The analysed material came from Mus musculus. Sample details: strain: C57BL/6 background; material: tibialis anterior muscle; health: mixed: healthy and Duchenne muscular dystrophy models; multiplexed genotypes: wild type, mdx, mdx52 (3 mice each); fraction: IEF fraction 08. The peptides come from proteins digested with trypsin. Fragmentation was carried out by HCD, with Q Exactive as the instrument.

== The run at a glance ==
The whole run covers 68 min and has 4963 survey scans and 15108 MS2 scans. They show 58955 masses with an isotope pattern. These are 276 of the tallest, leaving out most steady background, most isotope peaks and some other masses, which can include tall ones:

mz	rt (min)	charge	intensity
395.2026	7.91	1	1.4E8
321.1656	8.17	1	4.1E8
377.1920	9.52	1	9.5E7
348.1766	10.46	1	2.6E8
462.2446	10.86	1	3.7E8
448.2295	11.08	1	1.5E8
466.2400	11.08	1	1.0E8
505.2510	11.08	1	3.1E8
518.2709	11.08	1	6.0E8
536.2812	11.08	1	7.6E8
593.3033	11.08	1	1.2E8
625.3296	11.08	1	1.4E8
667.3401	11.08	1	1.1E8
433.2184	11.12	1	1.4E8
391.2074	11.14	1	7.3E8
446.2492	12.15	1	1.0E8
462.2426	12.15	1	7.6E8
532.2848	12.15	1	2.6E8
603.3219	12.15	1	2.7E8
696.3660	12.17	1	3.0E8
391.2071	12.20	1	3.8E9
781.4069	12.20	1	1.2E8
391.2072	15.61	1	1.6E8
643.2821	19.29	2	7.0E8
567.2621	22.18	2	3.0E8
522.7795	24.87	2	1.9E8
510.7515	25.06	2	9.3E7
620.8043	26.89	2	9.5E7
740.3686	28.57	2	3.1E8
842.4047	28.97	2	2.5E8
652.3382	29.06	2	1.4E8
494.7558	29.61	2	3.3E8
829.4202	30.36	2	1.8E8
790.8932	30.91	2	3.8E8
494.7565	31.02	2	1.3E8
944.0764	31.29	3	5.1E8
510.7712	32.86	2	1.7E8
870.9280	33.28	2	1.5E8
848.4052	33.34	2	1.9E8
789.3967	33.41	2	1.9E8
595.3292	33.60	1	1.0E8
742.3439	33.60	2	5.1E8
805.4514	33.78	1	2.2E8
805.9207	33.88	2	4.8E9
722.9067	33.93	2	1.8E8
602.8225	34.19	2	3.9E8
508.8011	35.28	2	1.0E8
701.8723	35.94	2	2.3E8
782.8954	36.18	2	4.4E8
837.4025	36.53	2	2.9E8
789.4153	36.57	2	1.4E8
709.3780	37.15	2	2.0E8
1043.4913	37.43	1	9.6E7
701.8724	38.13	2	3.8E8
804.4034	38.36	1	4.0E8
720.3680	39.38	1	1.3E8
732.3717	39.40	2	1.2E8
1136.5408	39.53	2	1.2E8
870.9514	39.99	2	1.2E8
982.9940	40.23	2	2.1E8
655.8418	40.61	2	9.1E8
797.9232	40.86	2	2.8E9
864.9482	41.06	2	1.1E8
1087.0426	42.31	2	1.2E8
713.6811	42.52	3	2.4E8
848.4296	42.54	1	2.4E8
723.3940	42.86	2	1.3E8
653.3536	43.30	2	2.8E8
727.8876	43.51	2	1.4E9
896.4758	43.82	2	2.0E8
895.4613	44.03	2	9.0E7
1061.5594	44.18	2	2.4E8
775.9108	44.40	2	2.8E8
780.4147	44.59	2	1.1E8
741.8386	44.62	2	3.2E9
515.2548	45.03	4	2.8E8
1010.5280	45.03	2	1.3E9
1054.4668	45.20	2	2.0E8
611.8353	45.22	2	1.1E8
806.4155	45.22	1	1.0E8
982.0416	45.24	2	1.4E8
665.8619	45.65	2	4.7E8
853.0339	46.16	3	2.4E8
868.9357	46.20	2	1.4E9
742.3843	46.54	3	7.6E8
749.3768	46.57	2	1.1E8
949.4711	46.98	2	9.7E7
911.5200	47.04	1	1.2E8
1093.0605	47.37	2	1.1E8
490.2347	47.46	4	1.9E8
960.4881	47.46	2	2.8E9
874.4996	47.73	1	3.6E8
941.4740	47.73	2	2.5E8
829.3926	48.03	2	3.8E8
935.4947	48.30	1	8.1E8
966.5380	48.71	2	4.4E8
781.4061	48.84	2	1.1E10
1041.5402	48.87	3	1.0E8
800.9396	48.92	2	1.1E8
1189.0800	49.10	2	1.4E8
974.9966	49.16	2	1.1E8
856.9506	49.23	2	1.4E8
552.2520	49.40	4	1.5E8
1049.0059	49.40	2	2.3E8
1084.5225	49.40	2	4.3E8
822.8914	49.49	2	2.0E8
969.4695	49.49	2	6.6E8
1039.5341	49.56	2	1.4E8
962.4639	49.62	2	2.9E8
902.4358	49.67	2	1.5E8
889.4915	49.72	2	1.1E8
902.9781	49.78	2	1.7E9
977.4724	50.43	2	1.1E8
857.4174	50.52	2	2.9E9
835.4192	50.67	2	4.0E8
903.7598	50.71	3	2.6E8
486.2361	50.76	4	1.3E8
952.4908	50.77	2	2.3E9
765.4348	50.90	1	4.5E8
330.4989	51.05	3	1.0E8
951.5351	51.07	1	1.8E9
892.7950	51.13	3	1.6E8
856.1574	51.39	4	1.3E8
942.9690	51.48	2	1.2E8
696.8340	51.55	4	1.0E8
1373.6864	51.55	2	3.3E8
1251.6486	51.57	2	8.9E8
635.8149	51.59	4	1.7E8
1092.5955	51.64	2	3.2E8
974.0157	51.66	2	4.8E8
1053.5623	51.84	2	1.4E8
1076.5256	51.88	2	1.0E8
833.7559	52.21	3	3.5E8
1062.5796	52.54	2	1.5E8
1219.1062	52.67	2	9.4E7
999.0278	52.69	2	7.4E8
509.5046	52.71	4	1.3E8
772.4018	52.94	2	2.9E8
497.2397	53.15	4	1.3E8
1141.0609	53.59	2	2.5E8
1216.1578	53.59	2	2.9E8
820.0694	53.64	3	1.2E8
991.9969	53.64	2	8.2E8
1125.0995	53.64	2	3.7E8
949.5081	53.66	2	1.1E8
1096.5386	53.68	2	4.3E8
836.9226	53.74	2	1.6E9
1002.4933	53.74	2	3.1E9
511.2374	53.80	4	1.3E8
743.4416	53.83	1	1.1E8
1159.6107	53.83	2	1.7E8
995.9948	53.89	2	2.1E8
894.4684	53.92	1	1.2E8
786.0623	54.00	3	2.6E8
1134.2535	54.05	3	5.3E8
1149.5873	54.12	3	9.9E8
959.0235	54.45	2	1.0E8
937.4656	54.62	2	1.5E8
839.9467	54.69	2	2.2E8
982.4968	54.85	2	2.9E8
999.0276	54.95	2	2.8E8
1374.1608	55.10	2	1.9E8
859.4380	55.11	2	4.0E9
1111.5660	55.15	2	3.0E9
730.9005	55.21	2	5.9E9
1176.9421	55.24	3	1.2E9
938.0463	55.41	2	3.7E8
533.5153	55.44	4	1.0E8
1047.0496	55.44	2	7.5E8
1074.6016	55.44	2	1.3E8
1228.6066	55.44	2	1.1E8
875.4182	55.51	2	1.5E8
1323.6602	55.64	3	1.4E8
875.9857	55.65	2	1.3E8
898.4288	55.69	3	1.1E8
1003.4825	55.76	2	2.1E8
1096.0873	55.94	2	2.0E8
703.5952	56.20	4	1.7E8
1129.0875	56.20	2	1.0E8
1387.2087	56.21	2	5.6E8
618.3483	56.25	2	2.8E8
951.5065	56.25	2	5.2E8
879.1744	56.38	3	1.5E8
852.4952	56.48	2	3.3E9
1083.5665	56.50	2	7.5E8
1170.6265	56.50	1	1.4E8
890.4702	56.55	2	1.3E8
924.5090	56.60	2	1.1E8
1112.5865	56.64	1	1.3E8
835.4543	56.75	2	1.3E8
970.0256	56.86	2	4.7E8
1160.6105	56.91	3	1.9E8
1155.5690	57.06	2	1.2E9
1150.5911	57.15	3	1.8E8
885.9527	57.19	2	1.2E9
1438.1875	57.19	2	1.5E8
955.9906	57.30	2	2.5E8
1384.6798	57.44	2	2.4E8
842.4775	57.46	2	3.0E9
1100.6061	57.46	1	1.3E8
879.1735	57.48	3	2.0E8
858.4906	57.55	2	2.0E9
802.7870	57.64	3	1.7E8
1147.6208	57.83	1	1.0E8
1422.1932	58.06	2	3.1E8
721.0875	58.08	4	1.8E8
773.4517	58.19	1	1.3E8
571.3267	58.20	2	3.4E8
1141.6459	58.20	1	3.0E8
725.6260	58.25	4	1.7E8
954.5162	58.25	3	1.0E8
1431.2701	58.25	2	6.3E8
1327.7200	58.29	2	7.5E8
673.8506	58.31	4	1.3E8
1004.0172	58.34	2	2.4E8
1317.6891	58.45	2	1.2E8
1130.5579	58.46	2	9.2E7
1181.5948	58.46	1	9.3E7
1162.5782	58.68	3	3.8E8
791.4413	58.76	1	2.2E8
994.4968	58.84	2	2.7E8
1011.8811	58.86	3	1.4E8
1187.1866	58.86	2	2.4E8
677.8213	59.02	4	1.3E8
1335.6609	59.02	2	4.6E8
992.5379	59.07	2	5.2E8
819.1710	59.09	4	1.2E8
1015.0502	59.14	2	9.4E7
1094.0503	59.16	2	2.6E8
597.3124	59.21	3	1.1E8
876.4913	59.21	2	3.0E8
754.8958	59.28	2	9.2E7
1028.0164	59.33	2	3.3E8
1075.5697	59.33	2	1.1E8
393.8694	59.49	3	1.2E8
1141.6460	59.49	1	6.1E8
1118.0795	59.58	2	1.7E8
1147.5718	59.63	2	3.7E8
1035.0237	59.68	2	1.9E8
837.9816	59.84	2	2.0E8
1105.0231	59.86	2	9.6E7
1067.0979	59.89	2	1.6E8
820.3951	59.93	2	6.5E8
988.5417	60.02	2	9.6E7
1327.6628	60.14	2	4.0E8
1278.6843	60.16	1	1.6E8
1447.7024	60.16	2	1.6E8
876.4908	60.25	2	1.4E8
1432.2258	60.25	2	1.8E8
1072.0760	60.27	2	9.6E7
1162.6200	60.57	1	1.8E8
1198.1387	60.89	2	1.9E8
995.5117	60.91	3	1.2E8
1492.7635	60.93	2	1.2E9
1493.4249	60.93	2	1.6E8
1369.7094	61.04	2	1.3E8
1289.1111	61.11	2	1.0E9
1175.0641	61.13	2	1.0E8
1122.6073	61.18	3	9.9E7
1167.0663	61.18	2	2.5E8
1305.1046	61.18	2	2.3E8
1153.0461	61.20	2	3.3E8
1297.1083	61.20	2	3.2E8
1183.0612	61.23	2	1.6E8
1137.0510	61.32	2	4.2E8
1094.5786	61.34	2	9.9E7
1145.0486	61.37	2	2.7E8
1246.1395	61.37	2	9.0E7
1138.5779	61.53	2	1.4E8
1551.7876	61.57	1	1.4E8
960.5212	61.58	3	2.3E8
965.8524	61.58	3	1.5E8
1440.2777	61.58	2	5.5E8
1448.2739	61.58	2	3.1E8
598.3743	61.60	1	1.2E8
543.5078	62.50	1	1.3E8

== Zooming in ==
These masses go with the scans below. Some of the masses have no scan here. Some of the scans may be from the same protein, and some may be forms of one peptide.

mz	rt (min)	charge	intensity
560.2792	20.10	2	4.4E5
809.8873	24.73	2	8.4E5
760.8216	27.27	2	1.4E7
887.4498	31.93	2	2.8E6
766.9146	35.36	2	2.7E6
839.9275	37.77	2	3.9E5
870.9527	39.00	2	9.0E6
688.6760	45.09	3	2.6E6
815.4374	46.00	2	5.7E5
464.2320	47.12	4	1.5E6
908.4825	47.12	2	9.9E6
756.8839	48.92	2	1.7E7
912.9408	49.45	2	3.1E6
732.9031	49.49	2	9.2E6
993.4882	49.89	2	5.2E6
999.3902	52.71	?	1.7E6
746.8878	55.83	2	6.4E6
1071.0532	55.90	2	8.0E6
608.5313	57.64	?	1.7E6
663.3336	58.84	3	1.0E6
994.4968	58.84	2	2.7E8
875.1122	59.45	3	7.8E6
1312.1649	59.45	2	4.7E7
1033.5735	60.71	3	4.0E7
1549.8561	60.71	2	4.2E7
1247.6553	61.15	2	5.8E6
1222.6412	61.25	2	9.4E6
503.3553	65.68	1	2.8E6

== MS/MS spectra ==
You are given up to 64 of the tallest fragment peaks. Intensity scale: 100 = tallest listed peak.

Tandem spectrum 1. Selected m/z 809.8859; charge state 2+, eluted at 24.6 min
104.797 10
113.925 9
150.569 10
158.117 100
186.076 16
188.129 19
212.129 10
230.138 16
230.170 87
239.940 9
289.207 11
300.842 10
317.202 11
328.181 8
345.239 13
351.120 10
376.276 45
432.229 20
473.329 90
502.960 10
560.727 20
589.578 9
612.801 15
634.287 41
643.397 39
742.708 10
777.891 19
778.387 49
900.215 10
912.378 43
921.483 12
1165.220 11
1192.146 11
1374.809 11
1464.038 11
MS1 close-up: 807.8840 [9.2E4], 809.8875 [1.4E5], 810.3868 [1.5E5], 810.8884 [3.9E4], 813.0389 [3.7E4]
Matched peaks:
- y1, 376.276
- y2, 473.329
- b1, 317.202
- b2, 432.229
- b4, 634.287
- b6, 912.378
- y4-64, 643.397
- y6-64, 921.483
- a1, 289.207
- parent-64^2, 777.891
- intact tag, 230.170
Best candidate: [TMT6plex]-SDSDYDM[Oxidation]SPK[TMT6plex]
Reliability: very strong

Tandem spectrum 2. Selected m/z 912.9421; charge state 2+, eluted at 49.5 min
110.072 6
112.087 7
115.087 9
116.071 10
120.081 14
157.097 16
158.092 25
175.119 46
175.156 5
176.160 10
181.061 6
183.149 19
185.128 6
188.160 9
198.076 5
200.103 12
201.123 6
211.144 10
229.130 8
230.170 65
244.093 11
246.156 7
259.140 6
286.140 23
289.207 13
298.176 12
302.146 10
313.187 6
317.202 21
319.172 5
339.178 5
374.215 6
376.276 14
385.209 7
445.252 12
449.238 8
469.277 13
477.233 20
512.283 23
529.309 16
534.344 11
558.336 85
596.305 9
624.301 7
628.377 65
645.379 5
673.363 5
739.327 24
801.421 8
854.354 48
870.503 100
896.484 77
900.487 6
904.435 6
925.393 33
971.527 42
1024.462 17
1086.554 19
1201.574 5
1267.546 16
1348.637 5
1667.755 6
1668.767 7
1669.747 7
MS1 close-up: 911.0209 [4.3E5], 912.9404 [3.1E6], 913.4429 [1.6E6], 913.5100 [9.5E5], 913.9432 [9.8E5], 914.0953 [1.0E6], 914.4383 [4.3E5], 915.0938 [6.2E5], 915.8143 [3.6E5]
Matched peaks:
- y1, 175.119
- y2, 246.156
- y3, 374.215
- y4, 445.252
- y5, 558.336
- y6, 673.363
- y7, 801.421
- y8, 900.487
- y9, 971.527
- y10, 1086.554
- y11, 1201.574
- b1, 317.202
- b2, 477.233
- b3, 624.301
- b4, 739.327
- b5, 854.354
- b6, 925.393
- b7, 1024.462
- b9, 1267.546
- y1-17, 158.092
- y2-17, 229.130
- a1, 289.207
- a2, 449.238
- a3, 596.305
- parent-17^2, 904.435
- internal IA, 185.128
- internal AQ, 200.103
- internal QD, 244.093
- internal DAV, 286.140
- internal IAQ, 313.187
- Imm-R-17, 112.087
- Imm-F, 120.081
- intact tag, 230.170
Best candidate: [TMT6plex]-SC[Carbamidomethyl]FDDAVQDIAQAR
Reliability: very strong

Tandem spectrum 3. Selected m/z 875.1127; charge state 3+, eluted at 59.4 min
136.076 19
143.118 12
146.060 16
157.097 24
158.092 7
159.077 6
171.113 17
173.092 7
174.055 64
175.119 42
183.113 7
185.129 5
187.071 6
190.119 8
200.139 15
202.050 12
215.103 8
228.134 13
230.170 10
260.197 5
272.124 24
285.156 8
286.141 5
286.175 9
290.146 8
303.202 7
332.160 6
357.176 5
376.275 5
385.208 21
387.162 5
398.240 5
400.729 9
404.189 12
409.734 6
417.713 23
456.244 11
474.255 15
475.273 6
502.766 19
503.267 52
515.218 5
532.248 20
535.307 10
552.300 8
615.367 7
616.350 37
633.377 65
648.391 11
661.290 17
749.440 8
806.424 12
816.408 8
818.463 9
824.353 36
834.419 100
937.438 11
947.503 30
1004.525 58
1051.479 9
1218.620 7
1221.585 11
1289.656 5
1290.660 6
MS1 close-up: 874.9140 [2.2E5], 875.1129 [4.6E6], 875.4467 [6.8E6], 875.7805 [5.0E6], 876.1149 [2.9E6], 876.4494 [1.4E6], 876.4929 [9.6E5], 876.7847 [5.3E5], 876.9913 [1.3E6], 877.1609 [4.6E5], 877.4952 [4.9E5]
Matched peaks:
- y1, 175.119
- y2, 290.146
- y3, 404.189
- y4, 532.248
- y5, 661.290
- y6, 824.353
- y7, 937.438
- y8, 1051.479
- y10, 1221.585
- b3, 503.267
- b4, 616.350
- b5, 834.419
- b6, 947.503
- b7, 1004.525
- b9, 1218.620
- b10, 1289.656
- y1-17, 158.092
- y3-17, 387.162
- y4-17, 515.218
- b5-18, 816.408
- a3, 475.273
- a5, 806.424
- internal LG-28, 143.118
- internal GV, 157.097
- internal DA-28, 159.077
- internal LG, 171.113
- internal AL, 185.129
- internal DA, 187.071
- internal LN-28, 200.139
- internal VD, 215.103
- internal LN, 228.134
- internal GVD, 272.124
- internal GLN, 285.156
- internal VDA, 286.141
- internal LW[Dioxidation], 332.160
- internal DALG, 357.176
- internal LGVD, 385.208
- internal LGLN, 398.240
- Imm-Y, 136.076
- intact tag, 230.170
- b10 M+1, 1290.660
Best candidate: [TMT6plex]-GSELW[Dioxidation]LGVDALGLNIYEQNDR
Reliability: strong

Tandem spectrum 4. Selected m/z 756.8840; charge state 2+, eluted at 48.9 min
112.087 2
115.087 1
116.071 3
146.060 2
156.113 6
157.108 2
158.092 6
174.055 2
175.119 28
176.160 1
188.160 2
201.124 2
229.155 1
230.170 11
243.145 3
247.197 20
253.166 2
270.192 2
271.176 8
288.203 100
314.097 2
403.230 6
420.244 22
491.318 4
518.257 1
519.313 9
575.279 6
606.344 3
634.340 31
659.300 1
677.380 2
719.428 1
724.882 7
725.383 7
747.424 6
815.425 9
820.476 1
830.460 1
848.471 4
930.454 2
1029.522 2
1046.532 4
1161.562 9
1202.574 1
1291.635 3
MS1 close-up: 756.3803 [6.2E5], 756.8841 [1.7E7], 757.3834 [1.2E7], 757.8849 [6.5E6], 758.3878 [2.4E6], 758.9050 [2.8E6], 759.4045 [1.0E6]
Matched peaks:
- y1, 175.119
- y2, 288.203
- y3, 403.230
- y4, 518.257
- b1, 420.244
- b2, 519.313
- b3, 634.340
- b4, 747.424
- b5, 848.471
- y1-18, 157.108
- y1-17, 158.092
- y2-18, 270.192
- y2-17, 271.176
- y7-64, 815.425
- y8-64, 930.454
- y9-64, 1029.522
- b5-18, 830.460
- b7-64, 1046.532
- b8-64, 1161.562
- a2, 491.318
- a3, 606.344
- a4, 719.428
- a5, 820.476
- parent-64^2, 724.882
- Imm-R-17, 112.087
- intact tag, 230.170
- parent-64^2 M+1, 725.383
Best candidate: [TMT6plex]-W[Trp->Kynurenin]VDLTM[Oxidation]DDIR
Reliability: strong

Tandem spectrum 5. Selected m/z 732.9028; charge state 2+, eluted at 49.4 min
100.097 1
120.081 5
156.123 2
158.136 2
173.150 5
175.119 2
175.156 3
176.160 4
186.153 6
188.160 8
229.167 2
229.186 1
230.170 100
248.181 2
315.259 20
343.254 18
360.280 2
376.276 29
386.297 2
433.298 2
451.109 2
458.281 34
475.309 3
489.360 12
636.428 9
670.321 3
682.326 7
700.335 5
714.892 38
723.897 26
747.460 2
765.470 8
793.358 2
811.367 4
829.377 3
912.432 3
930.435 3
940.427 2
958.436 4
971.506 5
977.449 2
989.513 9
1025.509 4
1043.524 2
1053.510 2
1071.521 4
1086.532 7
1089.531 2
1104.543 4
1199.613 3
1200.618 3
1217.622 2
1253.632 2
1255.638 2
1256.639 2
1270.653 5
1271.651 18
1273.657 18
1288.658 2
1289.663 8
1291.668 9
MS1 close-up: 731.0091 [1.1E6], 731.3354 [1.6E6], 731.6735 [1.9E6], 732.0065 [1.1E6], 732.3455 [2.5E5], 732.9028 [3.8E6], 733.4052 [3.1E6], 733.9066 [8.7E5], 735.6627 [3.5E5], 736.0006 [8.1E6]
Matched peaks:
- y1, 376.276
- y2, 489.360
- y3, 636.428
- y4, 765.470
- b3, 700.335
- b4, 829.377
- b6, 1089.531
- y4-18, 747.460
- b4-18, 811.367
- b5-18, 958.436
- b6-18, 1071.521
- parent-18^2, 723.897
- Imm-F, 120.081
- intact tag, 230.170
Best candidate: [TMT6plex]-ERFEFLK[TMT6plex] and a calcium ion in place of two protons (+37.947 Da), position not fixed by the fragments
Reliability: strong

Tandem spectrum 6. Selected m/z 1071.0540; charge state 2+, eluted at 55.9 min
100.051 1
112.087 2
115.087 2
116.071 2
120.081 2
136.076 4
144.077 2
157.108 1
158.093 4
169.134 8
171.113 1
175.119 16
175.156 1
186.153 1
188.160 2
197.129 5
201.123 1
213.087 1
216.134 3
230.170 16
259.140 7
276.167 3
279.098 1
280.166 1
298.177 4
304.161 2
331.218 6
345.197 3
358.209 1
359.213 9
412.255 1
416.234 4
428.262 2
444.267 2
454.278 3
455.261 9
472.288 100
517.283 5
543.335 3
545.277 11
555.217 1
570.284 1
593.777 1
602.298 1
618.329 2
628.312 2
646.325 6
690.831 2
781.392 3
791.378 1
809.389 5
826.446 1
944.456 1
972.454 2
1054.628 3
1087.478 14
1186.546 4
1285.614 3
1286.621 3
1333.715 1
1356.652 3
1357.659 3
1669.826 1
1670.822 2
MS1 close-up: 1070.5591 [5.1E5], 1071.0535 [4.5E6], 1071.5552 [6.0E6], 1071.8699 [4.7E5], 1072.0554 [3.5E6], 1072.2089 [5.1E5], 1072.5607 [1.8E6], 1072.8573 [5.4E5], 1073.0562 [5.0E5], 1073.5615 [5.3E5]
Matched peaks:
- y1, 175.119
- y2, 276.167
- y4, 472.288
- y10, 1054.628
- b1, 359.213
- b2, 416.234
- b3, 545.277
- b4, 646.325
- b5, 809.389
- b6, 972.454
- b7, 1087.478
- b8, 1186.546
- b9, 1285.614
- b10, 1356.652
- b13, 1669.826
- y1-18, 157.108
- y1-17, 158.093
- y2-17, 259.140
- y3-17, 358.209
- y4-18, 454.278
- y4-17, 455.261
- y5-17, 570.284
- b4-18, 628.312
- b5-18, 791.378
- a1, 331.218
- a3, 517.283
- a4, 618.329
- a5, 781.392
- a6, 944.456
- internal PV-28, 169.134
- internal VA, 171.113
- internal PV, 197.129
- internal VT, 201.123
- internal DP, 213.087
- internal YD, 279.098
- internal PVT-18, 280.166
- internal PVT, 298.177
- Imm-R-17, 112.087
- Imm-Y, 136.076
- intact tag, 230.170
- b9 M+1, 1286.621
- b10 M+1, 1357.659
- b13 M+1, 1670.822
Best candidate: [TMT6plex]-EGETYYDVVAVVDPVTR
Reliability: very strong

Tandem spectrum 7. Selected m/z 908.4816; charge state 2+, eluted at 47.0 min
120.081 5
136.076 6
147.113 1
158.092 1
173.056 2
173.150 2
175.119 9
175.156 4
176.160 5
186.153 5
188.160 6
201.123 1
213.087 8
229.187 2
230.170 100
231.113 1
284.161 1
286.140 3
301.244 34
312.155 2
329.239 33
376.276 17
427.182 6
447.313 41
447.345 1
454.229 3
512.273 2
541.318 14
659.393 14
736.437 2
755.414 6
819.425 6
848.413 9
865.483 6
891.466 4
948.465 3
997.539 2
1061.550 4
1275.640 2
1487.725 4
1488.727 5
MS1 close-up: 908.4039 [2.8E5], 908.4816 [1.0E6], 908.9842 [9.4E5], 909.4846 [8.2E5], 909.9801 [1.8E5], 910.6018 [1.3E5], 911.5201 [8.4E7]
Matched peaks:
- y1, 376.276
- y2, 447.313
- y4, 659.393
- y5, 819.425
- y6, 948.465
- y7, 1061.550
- y9, 1275.640
- y11, 1487.725
- b1, 329.239
- b3, 541.318
- b5, 755.414
- b7, 997.539
- a1, 301.244
- internal PD, 213.087
- internal PDV, 312.155
- internal PDVD, 427.182
- intact tag, 230.170
- y11 M+1, 1488.727
Best candidate: [TMT6plex]-VPDVDLEC[Carbamidomethyl]PDAK[TMT6plex]
Reliability: very strong

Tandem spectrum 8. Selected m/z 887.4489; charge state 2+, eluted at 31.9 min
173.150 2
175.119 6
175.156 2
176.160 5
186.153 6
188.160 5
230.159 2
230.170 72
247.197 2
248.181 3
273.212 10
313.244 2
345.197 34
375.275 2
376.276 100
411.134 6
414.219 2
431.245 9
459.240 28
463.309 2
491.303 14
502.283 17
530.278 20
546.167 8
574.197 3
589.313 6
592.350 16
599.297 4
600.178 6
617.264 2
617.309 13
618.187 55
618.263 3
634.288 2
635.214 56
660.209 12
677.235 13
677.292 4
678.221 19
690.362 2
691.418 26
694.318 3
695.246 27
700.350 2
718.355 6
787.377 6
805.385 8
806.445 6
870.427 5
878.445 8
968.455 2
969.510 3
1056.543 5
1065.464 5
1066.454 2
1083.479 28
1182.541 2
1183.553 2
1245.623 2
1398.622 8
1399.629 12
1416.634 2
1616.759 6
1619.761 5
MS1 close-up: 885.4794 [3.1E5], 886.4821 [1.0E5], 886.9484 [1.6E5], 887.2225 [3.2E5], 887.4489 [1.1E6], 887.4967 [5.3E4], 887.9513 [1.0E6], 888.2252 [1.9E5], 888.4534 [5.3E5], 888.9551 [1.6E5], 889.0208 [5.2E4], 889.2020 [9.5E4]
Matched peaks:
- y1, 376.276
- y2, 491.303
- y3, 592.350
- y4, 691.418
- y5, 806.445
- y6, 969.510
- y7, 1056.543
- b1, 345.197
- b2, 459.240
- b3, 530.278
- b4, 617.309
- b5, 718.355
- b6, 805.385
- b7, 968.455
- b8, 1083.479
- b9, 1182.541
- b11, 1398.622
- b4-18, 599.297
- b5-18, 700.350
- b6-18, 787.377
- b8-18, 1065.464
- b8-17, 1066.454
- a2, 431.245
- a3, 502.283
- a4, 589.313
- a5, 690.362
- parent-18^2, 878.445
- intact tag, 230.170
- b9 M+1, 1183.553
- b11 M+1, 1399.629
Best candidate: [TMT6plex]-N[Deamidated]NASTSYDVTDK[TMT6plex]
Reliability: very strong

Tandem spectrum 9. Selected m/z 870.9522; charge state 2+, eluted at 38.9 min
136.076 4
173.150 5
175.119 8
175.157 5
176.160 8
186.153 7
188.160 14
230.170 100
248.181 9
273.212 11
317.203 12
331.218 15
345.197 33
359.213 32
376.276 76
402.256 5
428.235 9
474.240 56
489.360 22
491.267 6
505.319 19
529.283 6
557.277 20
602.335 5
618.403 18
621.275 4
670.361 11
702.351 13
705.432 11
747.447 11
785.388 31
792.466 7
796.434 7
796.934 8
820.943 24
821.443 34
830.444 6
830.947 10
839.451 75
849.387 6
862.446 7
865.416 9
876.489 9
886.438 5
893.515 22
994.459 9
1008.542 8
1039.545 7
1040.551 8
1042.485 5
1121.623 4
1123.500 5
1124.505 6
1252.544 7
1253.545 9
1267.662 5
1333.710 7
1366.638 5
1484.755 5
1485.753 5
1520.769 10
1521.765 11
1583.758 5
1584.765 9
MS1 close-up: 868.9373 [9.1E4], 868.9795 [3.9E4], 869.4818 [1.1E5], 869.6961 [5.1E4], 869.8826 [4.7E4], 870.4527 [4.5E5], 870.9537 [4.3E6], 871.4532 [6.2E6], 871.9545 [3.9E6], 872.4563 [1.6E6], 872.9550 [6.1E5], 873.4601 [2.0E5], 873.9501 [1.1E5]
Matched peaks:
- y1, 376.276
- y2, 489.360
- y3, 618.403
- y4, 747.447
- y5, 876.489
- y6, 1039.545
- y7, 1267.662
- b1, 359.213
- b2, 474.240
- b3, 702.351
- b4, 865.416
- b5, 994.459
- b6, 1123.500
- b7, 1252.544
- a1, 331.218
- parent-17^2, 862.446
- Imm-Y, 136.076
- intact tag, 230.170
- y6 M+1, 1040.551
- b6 M+1, 1124.505
- b7 M+1, 1253.545
Best candidate: [TMT6plex]-EDK[Succinyl]YEEEIK[TMT6plex]
Reliability: strong

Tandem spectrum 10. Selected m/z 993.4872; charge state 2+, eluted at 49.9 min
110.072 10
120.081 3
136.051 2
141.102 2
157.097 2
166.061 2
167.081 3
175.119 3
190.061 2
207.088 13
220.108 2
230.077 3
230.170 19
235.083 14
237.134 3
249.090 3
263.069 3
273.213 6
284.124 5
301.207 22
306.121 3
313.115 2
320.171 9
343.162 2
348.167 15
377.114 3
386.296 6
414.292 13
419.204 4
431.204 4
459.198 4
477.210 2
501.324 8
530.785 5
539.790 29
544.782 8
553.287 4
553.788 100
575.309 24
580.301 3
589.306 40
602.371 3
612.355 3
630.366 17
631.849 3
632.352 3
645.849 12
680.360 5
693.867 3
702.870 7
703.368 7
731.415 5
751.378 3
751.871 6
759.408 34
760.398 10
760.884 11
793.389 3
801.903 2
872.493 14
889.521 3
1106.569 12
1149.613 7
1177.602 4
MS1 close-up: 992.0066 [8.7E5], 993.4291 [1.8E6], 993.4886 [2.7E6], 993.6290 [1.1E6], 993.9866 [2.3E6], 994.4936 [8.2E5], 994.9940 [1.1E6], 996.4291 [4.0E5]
Matched peaks:
- b1, 301.207
- b2, 414.292
- b3, 501.324
- b4, 630.366
- b5, 759.408
- b6, 872.493
- b8, 1106.569
- b8^2, 553.788
- b9, 1177.602
- b9^2, 589.306
- b10^2, 645.849
- b11^2, 702.870
- b4-18, 612.355
- b8-18^2, 544.782
- b9-18^2, 580.301
- b11-18^2, 693.867
- b12-18^2, 751.378
- b12-17^2, 751.871
- a1, 273.213
- a2, 386.296
- a4, 602.371
- a5, 731.415
- a9, 1149.613
- internal D[Dehydrated]H-28, 207.088
- internal ND, 230.077
- internal D[Dehydrated]H, 235.083
- internal M[Oxidation]T, 249.090
- internal DM[Oxidation], 263.069
- internal D[Dehydrated]HA, 306.121
- internal LND, 343.162
- internal LD[Dehydrated]H, 348.167
- internal NDM[Oxidation], 377.114
- internal LD[Dehydrated]HA, 419.204
- internal ELD[Dehydrated]H, 477.210
- Imm-H, 110.072
- intact tag, 230.170
- b11^2 M+1, 703.368
Best candidate: [TMT6plex]-AISEELD[Dehydrated]HALNDM[Oxidation]TSI
Reliability: strong

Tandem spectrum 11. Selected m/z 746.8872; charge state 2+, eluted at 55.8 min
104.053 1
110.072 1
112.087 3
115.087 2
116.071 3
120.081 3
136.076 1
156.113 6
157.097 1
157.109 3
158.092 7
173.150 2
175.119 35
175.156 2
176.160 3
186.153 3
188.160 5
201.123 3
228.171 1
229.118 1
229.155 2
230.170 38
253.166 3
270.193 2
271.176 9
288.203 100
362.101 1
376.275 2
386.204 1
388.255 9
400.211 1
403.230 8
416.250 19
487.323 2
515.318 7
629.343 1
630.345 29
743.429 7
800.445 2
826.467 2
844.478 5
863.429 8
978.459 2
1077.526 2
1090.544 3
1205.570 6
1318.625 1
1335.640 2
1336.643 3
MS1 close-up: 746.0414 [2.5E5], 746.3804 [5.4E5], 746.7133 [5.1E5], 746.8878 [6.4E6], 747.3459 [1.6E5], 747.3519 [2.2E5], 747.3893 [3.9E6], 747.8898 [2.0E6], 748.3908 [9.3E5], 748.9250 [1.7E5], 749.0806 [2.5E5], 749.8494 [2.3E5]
Against scan 4, the neutral mass is about 19.99 Da lighter. Recurring here: scan 4's y1, y2 and y3.
Matched peaks:
- y1, 175.119
- y2, 288.203
- y3, 403.230
- y7, 863.429
- y8, 978.459
- y9, 1077.526
- b1, 416.250
- b2, 515.318
- b3, 630.345
- b4, 743.429
- b5, 844.478
- b7, 1090.544
- b8, 1205.570
- y1-18, 157.109
- y1-17, 158.092
- y2-18, 270.193
- y2-17, 271.176
- y3-17, 386.204
- b5-18, 826.467
- a1, 388.255
- a2, 487.323
- internal DL-28, 201.123
- internal DL, 229.118
- internal MDD, 362.101
- Imm-M, 104.053
- Imm-R-17, 112.087
- intact tag, 230.170
Best candidate: [TMT6plex]-WVDLTMDDIR
Reliability: very strong

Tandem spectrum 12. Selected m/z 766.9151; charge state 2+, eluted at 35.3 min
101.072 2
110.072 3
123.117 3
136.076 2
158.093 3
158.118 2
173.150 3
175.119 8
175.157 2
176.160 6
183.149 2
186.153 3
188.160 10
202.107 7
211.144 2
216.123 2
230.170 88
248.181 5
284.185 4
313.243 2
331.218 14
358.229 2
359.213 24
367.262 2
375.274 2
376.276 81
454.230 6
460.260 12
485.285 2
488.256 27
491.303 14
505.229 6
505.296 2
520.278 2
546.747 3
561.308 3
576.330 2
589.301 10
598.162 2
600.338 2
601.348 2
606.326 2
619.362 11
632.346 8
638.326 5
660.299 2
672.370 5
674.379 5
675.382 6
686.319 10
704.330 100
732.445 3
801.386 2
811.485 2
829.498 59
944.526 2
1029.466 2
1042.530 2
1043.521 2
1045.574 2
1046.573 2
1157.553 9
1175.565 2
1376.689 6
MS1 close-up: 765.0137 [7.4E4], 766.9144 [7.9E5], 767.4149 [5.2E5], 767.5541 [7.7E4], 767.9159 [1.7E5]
Matched peaks:
- y1, 376.276
- y2, 491.303
- y3, 619.362
- y4, 732.445
- y5, 829.498
- y6, 944.526
- y7, 1045.574
- b1, 359.213
- b2, 488.256
- b3, 589.301
- b4, 704.330
- b5, 801.386
- b7, 1042.530
- b8, 1157.553
- y3-18, 601.348
- y5-18, 811.485
- b4-18, 686.319
- a1, 331.218
- a2, 460.260
- a3, 561.308
- internal PL-28, 183.149
- internal PL, 211.144
- internal DPLQ, 454.230
- Imm-Q, 101.072
- intact tag, 230.170
Best candidate: [TMT6plex]-EETDPLQDK[TMT6plex]
Reliability: very strong

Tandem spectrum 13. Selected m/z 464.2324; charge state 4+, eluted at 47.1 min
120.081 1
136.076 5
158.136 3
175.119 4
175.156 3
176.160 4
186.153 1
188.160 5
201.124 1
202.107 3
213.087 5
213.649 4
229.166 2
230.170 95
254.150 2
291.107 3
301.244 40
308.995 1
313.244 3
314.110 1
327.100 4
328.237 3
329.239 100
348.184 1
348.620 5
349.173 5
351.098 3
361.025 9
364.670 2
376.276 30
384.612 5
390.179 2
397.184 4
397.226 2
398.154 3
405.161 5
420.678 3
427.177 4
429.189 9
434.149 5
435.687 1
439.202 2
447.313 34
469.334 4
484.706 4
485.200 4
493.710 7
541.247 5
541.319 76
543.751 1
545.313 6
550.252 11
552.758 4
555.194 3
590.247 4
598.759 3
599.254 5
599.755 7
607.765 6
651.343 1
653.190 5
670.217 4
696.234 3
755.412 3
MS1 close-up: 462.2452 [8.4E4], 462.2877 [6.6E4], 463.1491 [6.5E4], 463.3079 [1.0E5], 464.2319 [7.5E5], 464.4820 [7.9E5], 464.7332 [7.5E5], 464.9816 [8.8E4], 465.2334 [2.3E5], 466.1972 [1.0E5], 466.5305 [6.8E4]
Matched peaks: no assignments
Best candidate: unidentified

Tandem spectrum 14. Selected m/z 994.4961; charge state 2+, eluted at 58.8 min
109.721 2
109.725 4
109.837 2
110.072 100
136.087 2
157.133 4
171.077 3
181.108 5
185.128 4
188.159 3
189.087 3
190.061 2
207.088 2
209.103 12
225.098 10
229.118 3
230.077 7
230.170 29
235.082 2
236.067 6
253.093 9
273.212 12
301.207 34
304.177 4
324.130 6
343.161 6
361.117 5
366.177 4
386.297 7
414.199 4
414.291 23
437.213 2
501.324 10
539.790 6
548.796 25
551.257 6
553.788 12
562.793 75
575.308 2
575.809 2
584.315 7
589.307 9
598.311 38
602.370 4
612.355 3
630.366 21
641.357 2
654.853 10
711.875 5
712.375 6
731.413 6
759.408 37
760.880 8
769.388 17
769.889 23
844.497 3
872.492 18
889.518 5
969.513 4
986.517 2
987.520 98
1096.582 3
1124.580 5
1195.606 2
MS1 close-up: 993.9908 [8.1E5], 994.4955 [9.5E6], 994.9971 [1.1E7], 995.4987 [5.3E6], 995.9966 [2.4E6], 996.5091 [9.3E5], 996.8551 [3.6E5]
Against scan 10, this peptide measures about 2.02 Da heavier. The peaks in common include that scan's b1, b2, b3, b4, b5 and b6.
Matched peaks:
- b1, 301.207
- b2, 414.291
- b3, 501.324
- b4, 630.366
- b5, 759.408
- b6, 872.492
- b7, 987.520
- b8, 1124.580
- b8^2, 562.793
- b9, 1195.606
- b9^2, 598.311
- b10^2, 654.853
- b11^2, 711.875
- b12^2, 769.388
- b4-18, 612.355
- b7-18, 969.513
- b8-18^2, 553.788
- b9-18^2, 589.307
- b12-17^2, 760.880
- a1, 273.212
- a2, 386.297
- a4, 602.370
- a5, 731.413
- a6, 844.497
- a8, 1096.582
- internal AL-28, 157.133
- internal TS-18, 171.077
- internal HA-28, 181.108
- internal AL, 185.128
- internal TS, 189.087
- internal HA, 209.103
- internal DH-28, 225.098
- internal LD, 229.118
- internal ND, 230.077
- internal DH, 253.093
- internal DHA, 324.130
- internal LND, 343.161
- internal NDM, 361.117
- internal LDH, 366.177
- internal ALND, 414.199
- internal LDHA, 437.213
- Imm-H, 110.072
- intact tag, 230.170
- b11^2 M+1, 712.375
- b12^2 M+1, 769.889
Best candidate: [TMT6plex]-AISEELDHALNDMTSI
Reliability: very strong

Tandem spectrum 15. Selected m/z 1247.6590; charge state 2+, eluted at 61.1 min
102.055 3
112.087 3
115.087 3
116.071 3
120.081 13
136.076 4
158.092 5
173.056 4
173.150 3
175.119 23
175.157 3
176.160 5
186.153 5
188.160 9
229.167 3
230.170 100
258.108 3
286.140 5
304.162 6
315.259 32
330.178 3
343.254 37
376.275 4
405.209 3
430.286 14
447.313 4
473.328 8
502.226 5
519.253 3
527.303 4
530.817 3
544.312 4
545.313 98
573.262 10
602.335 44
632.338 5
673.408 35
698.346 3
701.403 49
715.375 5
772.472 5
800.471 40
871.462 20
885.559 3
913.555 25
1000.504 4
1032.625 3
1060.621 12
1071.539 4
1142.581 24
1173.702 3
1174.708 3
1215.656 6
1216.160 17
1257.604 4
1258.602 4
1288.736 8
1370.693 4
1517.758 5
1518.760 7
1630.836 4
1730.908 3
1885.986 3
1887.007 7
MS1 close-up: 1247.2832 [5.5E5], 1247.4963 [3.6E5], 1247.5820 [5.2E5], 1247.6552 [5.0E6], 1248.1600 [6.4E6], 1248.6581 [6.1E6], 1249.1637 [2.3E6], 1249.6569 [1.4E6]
Matched peaks:
- y1, 175.119
- y2, 304.162
- y3, 405.209
- y4, 519.253
- y5, 632.338
- b1, 343.254
- b2, 430.286
- b3, 545.313
- b4, 602.335
- b5, 701.403
- b6, 800.471
- b7, 913.555
- b8, 1060.621
- b9, 1173.702
- b10, 1288.736
- y1-17, 158.092
- y4-17, 502.226
- y6-64, 715.375
- y8-64, 871.462
- y9-64, 1000.504
- y10-64, 1071.539
- y11-64, 1142.581
- y12-64, 1257.604
- y13-64, 1370.693
- y14-64, 1517.758
- y15-64, 1630.836
- b3-18, 527.303
- a1, 315.259
- a5, 673.408
- a6, 772.472
- a7, 885.559
- a8, 1032.625
- parent-64^2, 1215.656
- internal DG, 173.056
- internal DAA, 258.108
- internal EGV, 286.140
- Imm-E, 102.055
- Imm-R-17, 112.087
- Imm-F, 120.081
- intact tag, 230.170
- b9 M+1, 1174.708
- parent-64^2 M+1, 1216.160
- y12-64 M+1, 1258.602
- y14-64 M+1, 1518.760
Best candidate: [TMT6plex]-ISDGVVLFIDAAEGVM[Oxidation]LNTER
Reliability: very strong

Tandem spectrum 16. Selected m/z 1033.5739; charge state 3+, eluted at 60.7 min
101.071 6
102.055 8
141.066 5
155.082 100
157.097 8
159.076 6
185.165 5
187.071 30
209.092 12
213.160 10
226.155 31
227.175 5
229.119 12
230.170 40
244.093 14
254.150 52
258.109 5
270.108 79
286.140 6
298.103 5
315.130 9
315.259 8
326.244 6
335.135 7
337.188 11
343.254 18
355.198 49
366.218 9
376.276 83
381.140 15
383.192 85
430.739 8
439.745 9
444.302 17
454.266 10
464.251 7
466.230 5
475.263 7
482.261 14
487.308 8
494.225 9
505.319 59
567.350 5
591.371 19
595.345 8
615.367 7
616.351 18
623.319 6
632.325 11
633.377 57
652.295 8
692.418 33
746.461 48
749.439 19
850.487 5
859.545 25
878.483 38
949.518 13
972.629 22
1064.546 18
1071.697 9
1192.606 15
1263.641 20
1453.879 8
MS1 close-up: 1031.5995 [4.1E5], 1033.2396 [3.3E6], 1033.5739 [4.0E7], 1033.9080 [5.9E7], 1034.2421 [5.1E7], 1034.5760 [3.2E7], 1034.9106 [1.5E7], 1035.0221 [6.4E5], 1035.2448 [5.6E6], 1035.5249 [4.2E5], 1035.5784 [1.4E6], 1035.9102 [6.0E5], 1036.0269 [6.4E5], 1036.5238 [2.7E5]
Matched peaks:
- y1, 376.276
- y2, 505.319
- y3, 633.377
- y4, 746.461
- y5, 859.545
- y6, 972.629
- y7, 1071.697
- y11, 1453.879
- b1, 343.254
- b2, 444.302
- b3, 591.371
- b4, 692.418
- b5, 749.439
- b6, 878.483
- b7, 949.518
- b8, 1064.546
- b9, 1192.606
- b10, 1263.641
- y2-18, 487.308
- y3-18, 615.367
- y3-17, 616.351
- a1, 315.259
- a6, 850.487
- internal TG-18, 141.066
- internal PG, 155.082
- internal GV, 157.097
- internal TG, 159.076
- internal IV-28, 185.165
- internal GE, 187.071
- internal IV, 213.160
- internal LL, 227.175
- internal VE, 229.119
- internal DQ, 244.093
- internal PGV, 254.150
- internal QE, 258.109
- internal PGD, 270.108
- internal GVE, 286.140
- internal ADQ, 315.130
- internal IVL, 326.244
- internal PGVE, 383.192
- internal PGDIV, 482.261
- internal PGDIVL, 595.345
- Imm-Q, 101.071
- Imm-E, 102.055
- intact tag, 230.170
Best candidate: [TMT6plex]-ITFTGEADQAPGVEPGDIVLLLQEK[TMT6plex]
Reliability: very strong

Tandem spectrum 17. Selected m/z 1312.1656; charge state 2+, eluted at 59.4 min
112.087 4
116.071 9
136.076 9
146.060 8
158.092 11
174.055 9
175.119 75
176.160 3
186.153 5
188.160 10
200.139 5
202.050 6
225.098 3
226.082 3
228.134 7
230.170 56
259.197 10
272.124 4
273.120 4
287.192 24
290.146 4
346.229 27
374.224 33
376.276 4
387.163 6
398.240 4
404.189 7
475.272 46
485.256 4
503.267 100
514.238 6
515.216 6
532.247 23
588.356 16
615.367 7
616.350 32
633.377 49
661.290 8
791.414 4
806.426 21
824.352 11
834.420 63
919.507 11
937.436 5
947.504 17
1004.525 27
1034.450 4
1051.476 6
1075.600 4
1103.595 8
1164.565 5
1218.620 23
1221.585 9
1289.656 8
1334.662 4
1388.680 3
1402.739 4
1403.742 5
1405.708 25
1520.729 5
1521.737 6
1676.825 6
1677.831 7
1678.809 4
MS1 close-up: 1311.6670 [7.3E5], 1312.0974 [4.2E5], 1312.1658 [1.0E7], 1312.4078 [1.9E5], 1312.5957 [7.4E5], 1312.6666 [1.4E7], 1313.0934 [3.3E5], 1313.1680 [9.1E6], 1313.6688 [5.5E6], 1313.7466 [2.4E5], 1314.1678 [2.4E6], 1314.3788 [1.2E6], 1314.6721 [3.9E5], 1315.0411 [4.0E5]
Same neutral mass as scan 3, in a different charge state and at about the same time. The peaks in common include scan 3's y2, y3, y4, y5, y6, y7, y8 and y10.
Matched peaks:
- y1, 175.119
- y2, 290.146
- y3, 404.189
- y4, 532.247
- y5, 661.290
- y6, 824.352
- y7, 937.436
- y8, 1051.476
- y9, 1164.565
- y10, 1221.585
- y11, 1334.662
- y12, 1405.708
- y13, 1520.729
- y15, 1676.825
- b1, 287.192
- b2, 374.224
- b3, 503.267
- b4, 616.350
- b5, 834.420
- b6, 947.504
- b7, 1004.525
- b8, 1103.595
- b9, 1218.620
- b10, 1289.656
- b11, 1402.739
- y1-17, 158.092
- y2-17, 273.120
- y3-17, 387.163
- y4-18, 514.238
- y4-17, 515.216
- y8-17, 1034.450
- y12-17, 1388.680
- b3-18, 485.256
- a1, 259.197
- a2, 346.229
- a3, 475.272
- a4, 588.356
- a5, 806.426
- a6, 919.507
- a8, 1075.600
- internal LN-28, 200.139
- internal LN, 228.134
- internal GVD, 272.124
- internal LGLN, 398.240
- Imm-R-17, 112.087
- Imm-Y, 136.076
- intact tag, 230.170
- b11 M+1, 1403.742
- y13 M+1, 1521.737
- y15 M+1, 1677.831
Best candidate: [TMT6plex]-GSELW[Dioxidation]LGVDALGLNIYEQNDR
Reliability: strong

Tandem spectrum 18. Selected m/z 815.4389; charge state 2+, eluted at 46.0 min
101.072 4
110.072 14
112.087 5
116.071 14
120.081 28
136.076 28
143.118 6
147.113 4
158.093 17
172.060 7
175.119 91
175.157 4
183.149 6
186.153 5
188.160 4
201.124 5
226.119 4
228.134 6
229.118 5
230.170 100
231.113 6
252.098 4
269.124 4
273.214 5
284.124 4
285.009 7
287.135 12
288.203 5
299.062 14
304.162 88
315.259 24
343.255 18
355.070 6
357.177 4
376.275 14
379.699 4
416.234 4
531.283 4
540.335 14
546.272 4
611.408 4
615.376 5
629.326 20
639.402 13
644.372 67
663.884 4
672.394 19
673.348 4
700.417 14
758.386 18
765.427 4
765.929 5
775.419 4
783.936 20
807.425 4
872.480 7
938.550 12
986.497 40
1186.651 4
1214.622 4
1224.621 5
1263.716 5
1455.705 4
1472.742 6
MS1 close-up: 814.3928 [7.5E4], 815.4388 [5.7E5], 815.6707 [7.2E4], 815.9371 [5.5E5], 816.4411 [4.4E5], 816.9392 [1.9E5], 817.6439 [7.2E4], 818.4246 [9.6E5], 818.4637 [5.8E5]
Matched peaks:
- y1, 175.119
- y2, 304.162
- y4, 531.283
- y5, 644.372
- y7, 872.480
- y9, 1214.622
- b2, 416.234
- b4, 758.386
- b6, 986.497
- y1-17, 158.093
- y2-17, 287.135
- a1, 273.214
- internal NLE, 357.177
- Imm-R-17, 112.087
- intact tag, 230.170
Best candidate: [TMT6plex]-ADNK[Succinyl]LDINLER
Reliability: strong

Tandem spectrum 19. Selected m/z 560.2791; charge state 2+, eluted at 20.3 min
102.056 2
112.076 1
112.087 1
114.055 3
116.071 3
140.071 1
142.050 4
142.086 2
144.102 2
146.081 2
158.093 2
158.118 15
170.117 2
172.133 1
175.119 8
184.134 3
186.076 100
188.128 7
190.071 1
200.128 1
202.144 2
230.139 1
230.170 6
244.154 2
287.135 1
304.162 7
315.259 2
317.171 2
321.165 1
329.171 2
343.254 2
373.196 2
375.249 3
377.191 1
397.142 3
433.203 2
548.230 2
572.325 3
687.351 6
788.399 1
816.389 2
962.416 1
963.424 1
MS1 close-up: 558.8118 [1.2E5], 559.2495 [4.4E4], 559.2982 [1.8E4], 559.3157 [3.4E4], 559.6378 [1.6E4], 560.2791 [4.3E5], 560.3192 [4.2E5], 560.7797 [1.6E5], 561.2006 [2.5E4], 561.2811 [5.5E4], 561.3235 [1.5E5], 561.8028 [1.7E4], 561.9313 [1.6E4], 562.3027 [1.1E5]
Matched peaks:
- y1, 175.119
- y2, 304.162
- y3, 433.203
- y4, 548.230
- b1, 343.254
- b4, 572.325
- b5, 687.351
- b6, 816.389
- y1-17, 158.093
- y2-17, 287.135
- a1, 315.259
- a6, 788.399
- Imm-E, 102.056
- Imm-R-17, 112.087
- intact tag, 230.170
Best candidate: [TMT6plex]-LGGDDEER
Reliability: very strong

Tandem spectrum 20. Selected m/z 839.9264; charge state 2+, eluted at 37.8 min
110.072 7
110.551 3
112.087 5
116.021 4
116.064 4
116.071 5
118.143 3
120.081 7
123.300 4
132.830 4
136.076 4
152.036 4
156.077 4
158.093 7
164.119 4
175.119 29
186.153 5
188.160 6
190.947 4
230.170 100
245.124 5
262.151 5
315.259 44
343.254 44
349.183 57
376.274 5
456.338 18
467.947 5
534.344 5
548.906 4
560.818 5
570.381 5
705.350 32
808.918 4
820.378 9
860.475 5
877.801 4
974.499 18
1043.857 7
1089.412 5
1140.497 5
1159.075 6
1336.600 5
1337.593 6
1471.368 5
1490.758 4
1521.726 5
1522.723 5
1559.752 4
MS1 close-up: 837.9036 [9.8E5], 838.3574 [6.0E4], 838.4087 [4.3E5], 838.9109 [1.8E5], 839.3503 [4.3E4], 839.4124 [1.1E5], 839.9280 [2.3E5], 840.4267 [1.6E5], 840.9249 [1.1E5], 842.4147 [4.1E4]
Matched peaks:
- y1, 175.119
- y2, 262.151
- y3, 349.183
- y6, 705.350
- y7, 820.378
- y12, 1336.600
- b1, 343.254
- b2, 456.338
- b3, 570.381
- b7, 974.499
- y1-17, 158.093
- y2-17, 245.124
- a1, 315.259
- Imm-R-17, 112.087
- intact tag, 230.170
- y12 M+1, 1337.593
Best candidate: [TMT6plex]-LINSSDDLQDSSR
Reliability: very strong

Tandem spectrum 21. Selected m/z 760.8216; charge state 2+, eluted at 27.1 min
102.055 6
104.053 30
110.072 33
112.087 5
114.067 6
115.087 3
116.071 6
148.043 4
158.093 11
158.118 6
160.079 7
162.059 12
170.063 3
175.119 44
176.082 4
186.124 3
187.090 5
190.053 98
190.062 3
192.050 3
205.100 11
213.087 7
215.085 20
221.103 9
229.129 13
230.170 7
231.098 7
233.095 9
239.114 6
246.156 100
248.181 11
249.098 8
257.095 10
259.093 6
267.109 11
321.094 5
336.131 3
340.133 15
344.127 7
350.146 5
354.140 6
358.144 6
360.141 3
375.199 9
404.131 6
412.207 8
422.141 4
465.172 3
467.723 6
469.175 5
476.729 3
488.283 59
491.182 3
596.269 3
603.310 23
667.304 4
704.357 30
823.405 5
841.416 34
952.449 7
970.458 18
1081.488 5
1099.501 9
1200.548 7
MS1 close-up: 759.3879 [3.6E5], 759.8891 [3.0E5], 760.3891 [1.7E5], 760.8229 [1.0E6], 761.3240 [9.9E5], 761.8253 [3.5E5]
Matched peaks:
- y1, 175.119
- y2, 246.156
- y3, 375.199
- y4, 488.283
- y5, 603.310
- y6, 704.357
- y7, 841.416
- y8, 970.458
- y9, 1099.501
- y10, 1200.548
- b1, 190.053
- b2, 321.094
- b3, 422.141
- y1-17, 158.093
- y2-17, 229.129
- y7-18, 823.405
- y7-18^2, 412.207
- y8-18, 952.449
- y8-18^2, 476.729
- y9-18, 1081.488
- b2-64, 257.095
- b3-64, 358.144
- b3-18, 404.131
- a1, 162.059
- internal MT-28, 205.100
- internal TE-18, 213.087
- internal MT-18, 215.085
- internal HT-18, 221.103
- internal TE, 231.098
- internal MT, 233.095
- internal HT, 239.114
- internal EH-18, 249.098
- internal EE, 259.093
- internal EH, 267.109
- internal HTD-18, 336.131
- internal HTD, 354.140
- internal TEE, 360.141
- internal MTEE, 491.182
- Imm-E, 102.055
- Imm-M, 104.053
- Imm-H, 110.072
- Imm-R-17, 112.087
Best candidate: [Acetyl]-M[Oxidation]MTEEHTDLEAR
Reliability: strong

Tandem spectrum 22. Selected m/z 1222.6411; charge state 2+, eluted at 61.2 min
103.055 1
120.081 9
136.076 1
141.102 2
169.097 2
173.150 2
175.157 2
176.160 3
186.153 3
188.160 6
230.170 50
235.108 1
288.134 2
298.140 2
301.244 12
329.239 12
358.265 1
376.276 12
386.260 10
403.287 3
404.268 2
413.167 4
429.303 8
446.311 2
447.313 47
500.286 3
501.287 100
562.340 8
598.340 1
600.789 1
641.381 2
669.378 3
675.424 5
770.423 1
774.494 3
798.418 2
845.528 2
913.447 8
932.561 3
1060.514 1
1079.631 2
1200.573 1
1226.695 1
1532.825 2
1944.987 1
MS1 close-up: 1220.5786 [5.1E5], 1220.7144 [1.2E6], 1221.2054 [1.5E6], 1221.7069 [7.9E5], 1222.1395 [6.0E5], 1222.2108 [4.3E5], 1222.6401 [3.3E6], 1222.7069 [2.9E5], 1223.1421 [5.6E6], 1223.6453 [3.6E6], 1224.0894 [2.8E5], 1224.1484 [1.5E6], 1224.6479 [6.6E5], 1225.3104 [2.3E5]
Matched peaks:
- y1, 376.276
- y2, 447.313
- y3, 562.340
- y4, 675.424
- y5, 774.494
- y6, 845.528
- y7, 932.561
- y8, 1079.631
- y9, 1226.695
- b1, 329.239
- b2, 386.260
- b3, 501.287
- b4, 598.340
- b5, 669.378
- b6, 798.418
- b7, 913.447
- b8, 1060.514
- y2-18, 429.303
- b10-18, 1200.573
- a1, 301.244
- a2, 358.265
- a5, 641.381
- a6, 770.423
- internal PA-28, 141.102
- internal PA, 169.097
- internal FS, 235.108
- internal PAE, 298.140
- internal DPAE, 413.167
- Imm-F, 120.081
- intact tag, 230.170
Best candidate: [TMT6plex]-VGDPAEDFGTFFSAVIDAK[TMT6plex]
Reliability: very strong

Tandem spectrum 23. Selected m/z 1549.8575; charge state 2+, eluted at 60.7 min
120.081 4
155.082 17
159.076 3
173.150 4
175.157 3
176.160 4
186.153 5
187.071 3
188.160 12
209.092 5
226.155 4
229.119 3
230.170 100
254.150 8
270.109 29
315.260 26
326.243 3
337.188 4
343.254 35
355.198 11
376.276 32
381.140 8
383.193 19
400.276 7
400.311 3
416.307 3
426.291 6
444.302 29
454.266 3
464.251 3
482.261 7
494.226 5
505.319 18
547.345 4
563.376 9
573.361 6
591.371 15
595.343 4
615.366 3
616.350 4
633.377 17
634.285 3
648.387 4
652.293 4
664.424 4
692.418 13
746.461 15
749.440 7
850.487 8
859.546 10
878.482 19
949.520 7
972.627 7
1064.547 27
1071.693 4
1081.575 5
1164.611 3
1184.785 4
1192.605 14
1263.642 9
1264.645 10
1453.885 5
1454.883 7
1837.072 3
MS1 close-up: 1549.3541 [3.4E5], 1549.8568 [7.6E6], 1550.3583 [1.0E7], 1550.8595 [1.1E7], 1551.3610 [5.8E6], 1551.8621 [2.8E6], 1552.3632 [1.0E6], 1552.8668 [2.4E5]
Same neutral mass as scan 16, in a different charge state and at about the same time. Shared peaks include scan 16's y1, y2, y3, y4, y5, y6, y7 and y11.
Matched peaks:
- y1, 376.276
- y2, 505.319
- y3, 633.377
- y4, 746.461
- y5, 859.546
- y6, 972.627
- y7, 1071.693
- y8, 1184.785
- y11, 1453.885
- b1, 343.254
- b2, 444.302
- b3, 591.371
- b4, 692.418
- b5, 749.440
- b6, 878.482
- b7, 949.520
- b8, 1064.547
- b9, 1192.605
- b10, 1263.642
- y3-18, 615.366
- y3-17, 616.350
- b2-18, 426.291
- b3-18, 573.361
- a1, 315.260
- a2, 416.307
- a3, 563.376
- a4, 664.424
- a6, 850.487
- a9, 1164.611
- internal PG, 155.082
- internal TG, 159.076
- internal GE, 187.071
- internal VE, 229.119
- internal PGV, 254.150
- internal PGD, 270.109
- internal IVL, 326.243
- internal PGVE, 383.193
- internal PGDIV, 482.261
- internal PGDIVL, 595.343
- Imm-F, 120.081
- intact tag, 230.170
- b10 M+1, 1264.645
- y11 M+1, 1454.883
Best candidate: [TMT6plex]-ITFTGEADQAPGVEPGDIVLLLQEK[TMT6plex]
Reliability: very strong

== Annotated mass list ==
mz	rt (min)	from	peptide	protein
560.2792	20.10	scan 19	[TMT6plex]-LGGDDEER	Eif3a
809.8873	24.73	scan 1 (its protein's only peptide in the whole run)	[TMT6plex]-SDSDYDM[Oxidation]SPK[TMT6plex]	Pde4a (rests on one peptide)
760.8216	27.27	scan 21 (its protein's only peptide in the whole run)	[Acetyl]-M[Oxidation]MTEEHTDLEAR	Cav3 (rests on one peptide)
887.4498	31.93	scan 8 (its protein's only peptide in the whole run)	[TMT6plex]-N[Deamidated]NASTSYDVTDK[TMT6plex]	Rpl3l (rests on one peptide)
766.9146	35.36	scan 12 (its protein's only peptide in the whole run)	[TMT6plex]-EETDPLQDK[TMT6plex]	Fam210a (rests on one peptide)
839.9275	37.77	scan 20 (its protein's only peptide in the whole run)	[TMT6plex]-LINSSDDLQDSSR	Mtmr12 (rests on one peptide)
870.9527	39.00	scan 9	[TMT6plex]-EDK[Succinyl]YEEEIK[TMT6plex]	Tpm1 (or a close relative)
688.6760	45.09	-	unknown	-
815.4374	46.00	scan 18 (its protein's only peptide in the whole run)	[TMT6plex]-ADNK[Succinyl]LDINLER	Ccdc90b (rests on one peptide)
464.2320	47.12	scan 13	unknown	-
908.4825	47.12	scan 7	[TMT6plex]-VPDVDLEC[Carbamidomethyl]PDAK[TMT6plex]	Ahnak
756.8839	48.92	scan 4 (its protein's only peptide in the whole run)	[TMT6plex]-W[Trp->Kynurenin]VDLTM[Oxidation]DDIR	Pitpna (rests on one peptide)
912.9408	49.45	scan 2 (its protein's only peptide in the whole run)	[TMT6plex]-SC[Carbamidomethyl]FDDAVQDIAQAR	Klhdc4 (rests on one peptide)
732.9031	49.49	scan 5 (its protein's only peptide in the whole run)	[TMT6plex]-ERFEFLK[TMT6plex] and a calcium ion in place of two protons (+37.947 Da), position not fixed by the fragments	Aco1 (rests on one peptide)
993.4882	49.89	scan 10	[TMT6plex]-AISEELD[Dehydrated]HALNDM[Oxidation]TSI	Tpm1
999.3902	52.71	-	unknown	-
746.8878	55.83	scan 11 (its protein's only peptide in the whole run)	[TMT6plex]-WVDLTMDDIR	Pitpna (rests on one peptide)
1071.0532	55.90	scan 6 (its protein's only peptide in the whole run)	[TMT6plex]-EGETYYDVVAVVDPVTR	Uggt1 (rests on one peptide)
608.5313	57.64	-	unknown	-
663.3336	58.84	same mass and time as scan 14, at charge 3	[TMT6plex]-AISEELDHALNDMTSI	Tpm1
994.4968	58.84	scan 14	[TMT6plex]-AISEELDHALNDMTSI	Tpm1
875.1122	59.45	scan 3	[TMT6plex]-GSELW[Dioxidation]LGVDALGLNIYEQNDR	Msn
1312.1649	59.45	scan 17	[TMT6plex]-GSELW[Dioxidation]LGVDALGLNIYEQNDR	Msn
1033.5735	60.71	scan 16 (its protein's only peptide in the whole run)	[TMT6plex]-ITFTGEADQAPGVEPGDIVLLLQEK[TMT6plex]	Dnaja2 (rests on one peptide)
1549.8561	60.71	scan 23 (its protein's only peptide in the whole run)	[TMT6plex]-ITFTGEADQAPGVEPGDIVLLLQEK[TMT6plex]	Dnaja2 (rests on one peptide)
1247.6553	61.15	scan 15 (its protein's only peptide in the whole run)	[TMT6plex]-ISDGVVLFIDAAEGVM[Oxidation]LNTER	Eftud2 (rests on one peptide)
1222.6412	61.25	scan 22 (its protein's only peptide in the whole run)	[TMT6plex]-VGDPAEDFGTFFSAVIDAK[TMT6plex]	Aldh4a1 (rests on one peptide)
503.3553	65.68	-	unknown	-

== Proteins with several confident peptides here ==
- Scans 9, 10 and 14: 2 peptides of Tropomyosin alpha-1 chain (Tpm1, P58771). These scans cover residues 218-226 and 269-284 of its 284 residues. 1 of the peptides could also come from a close relative.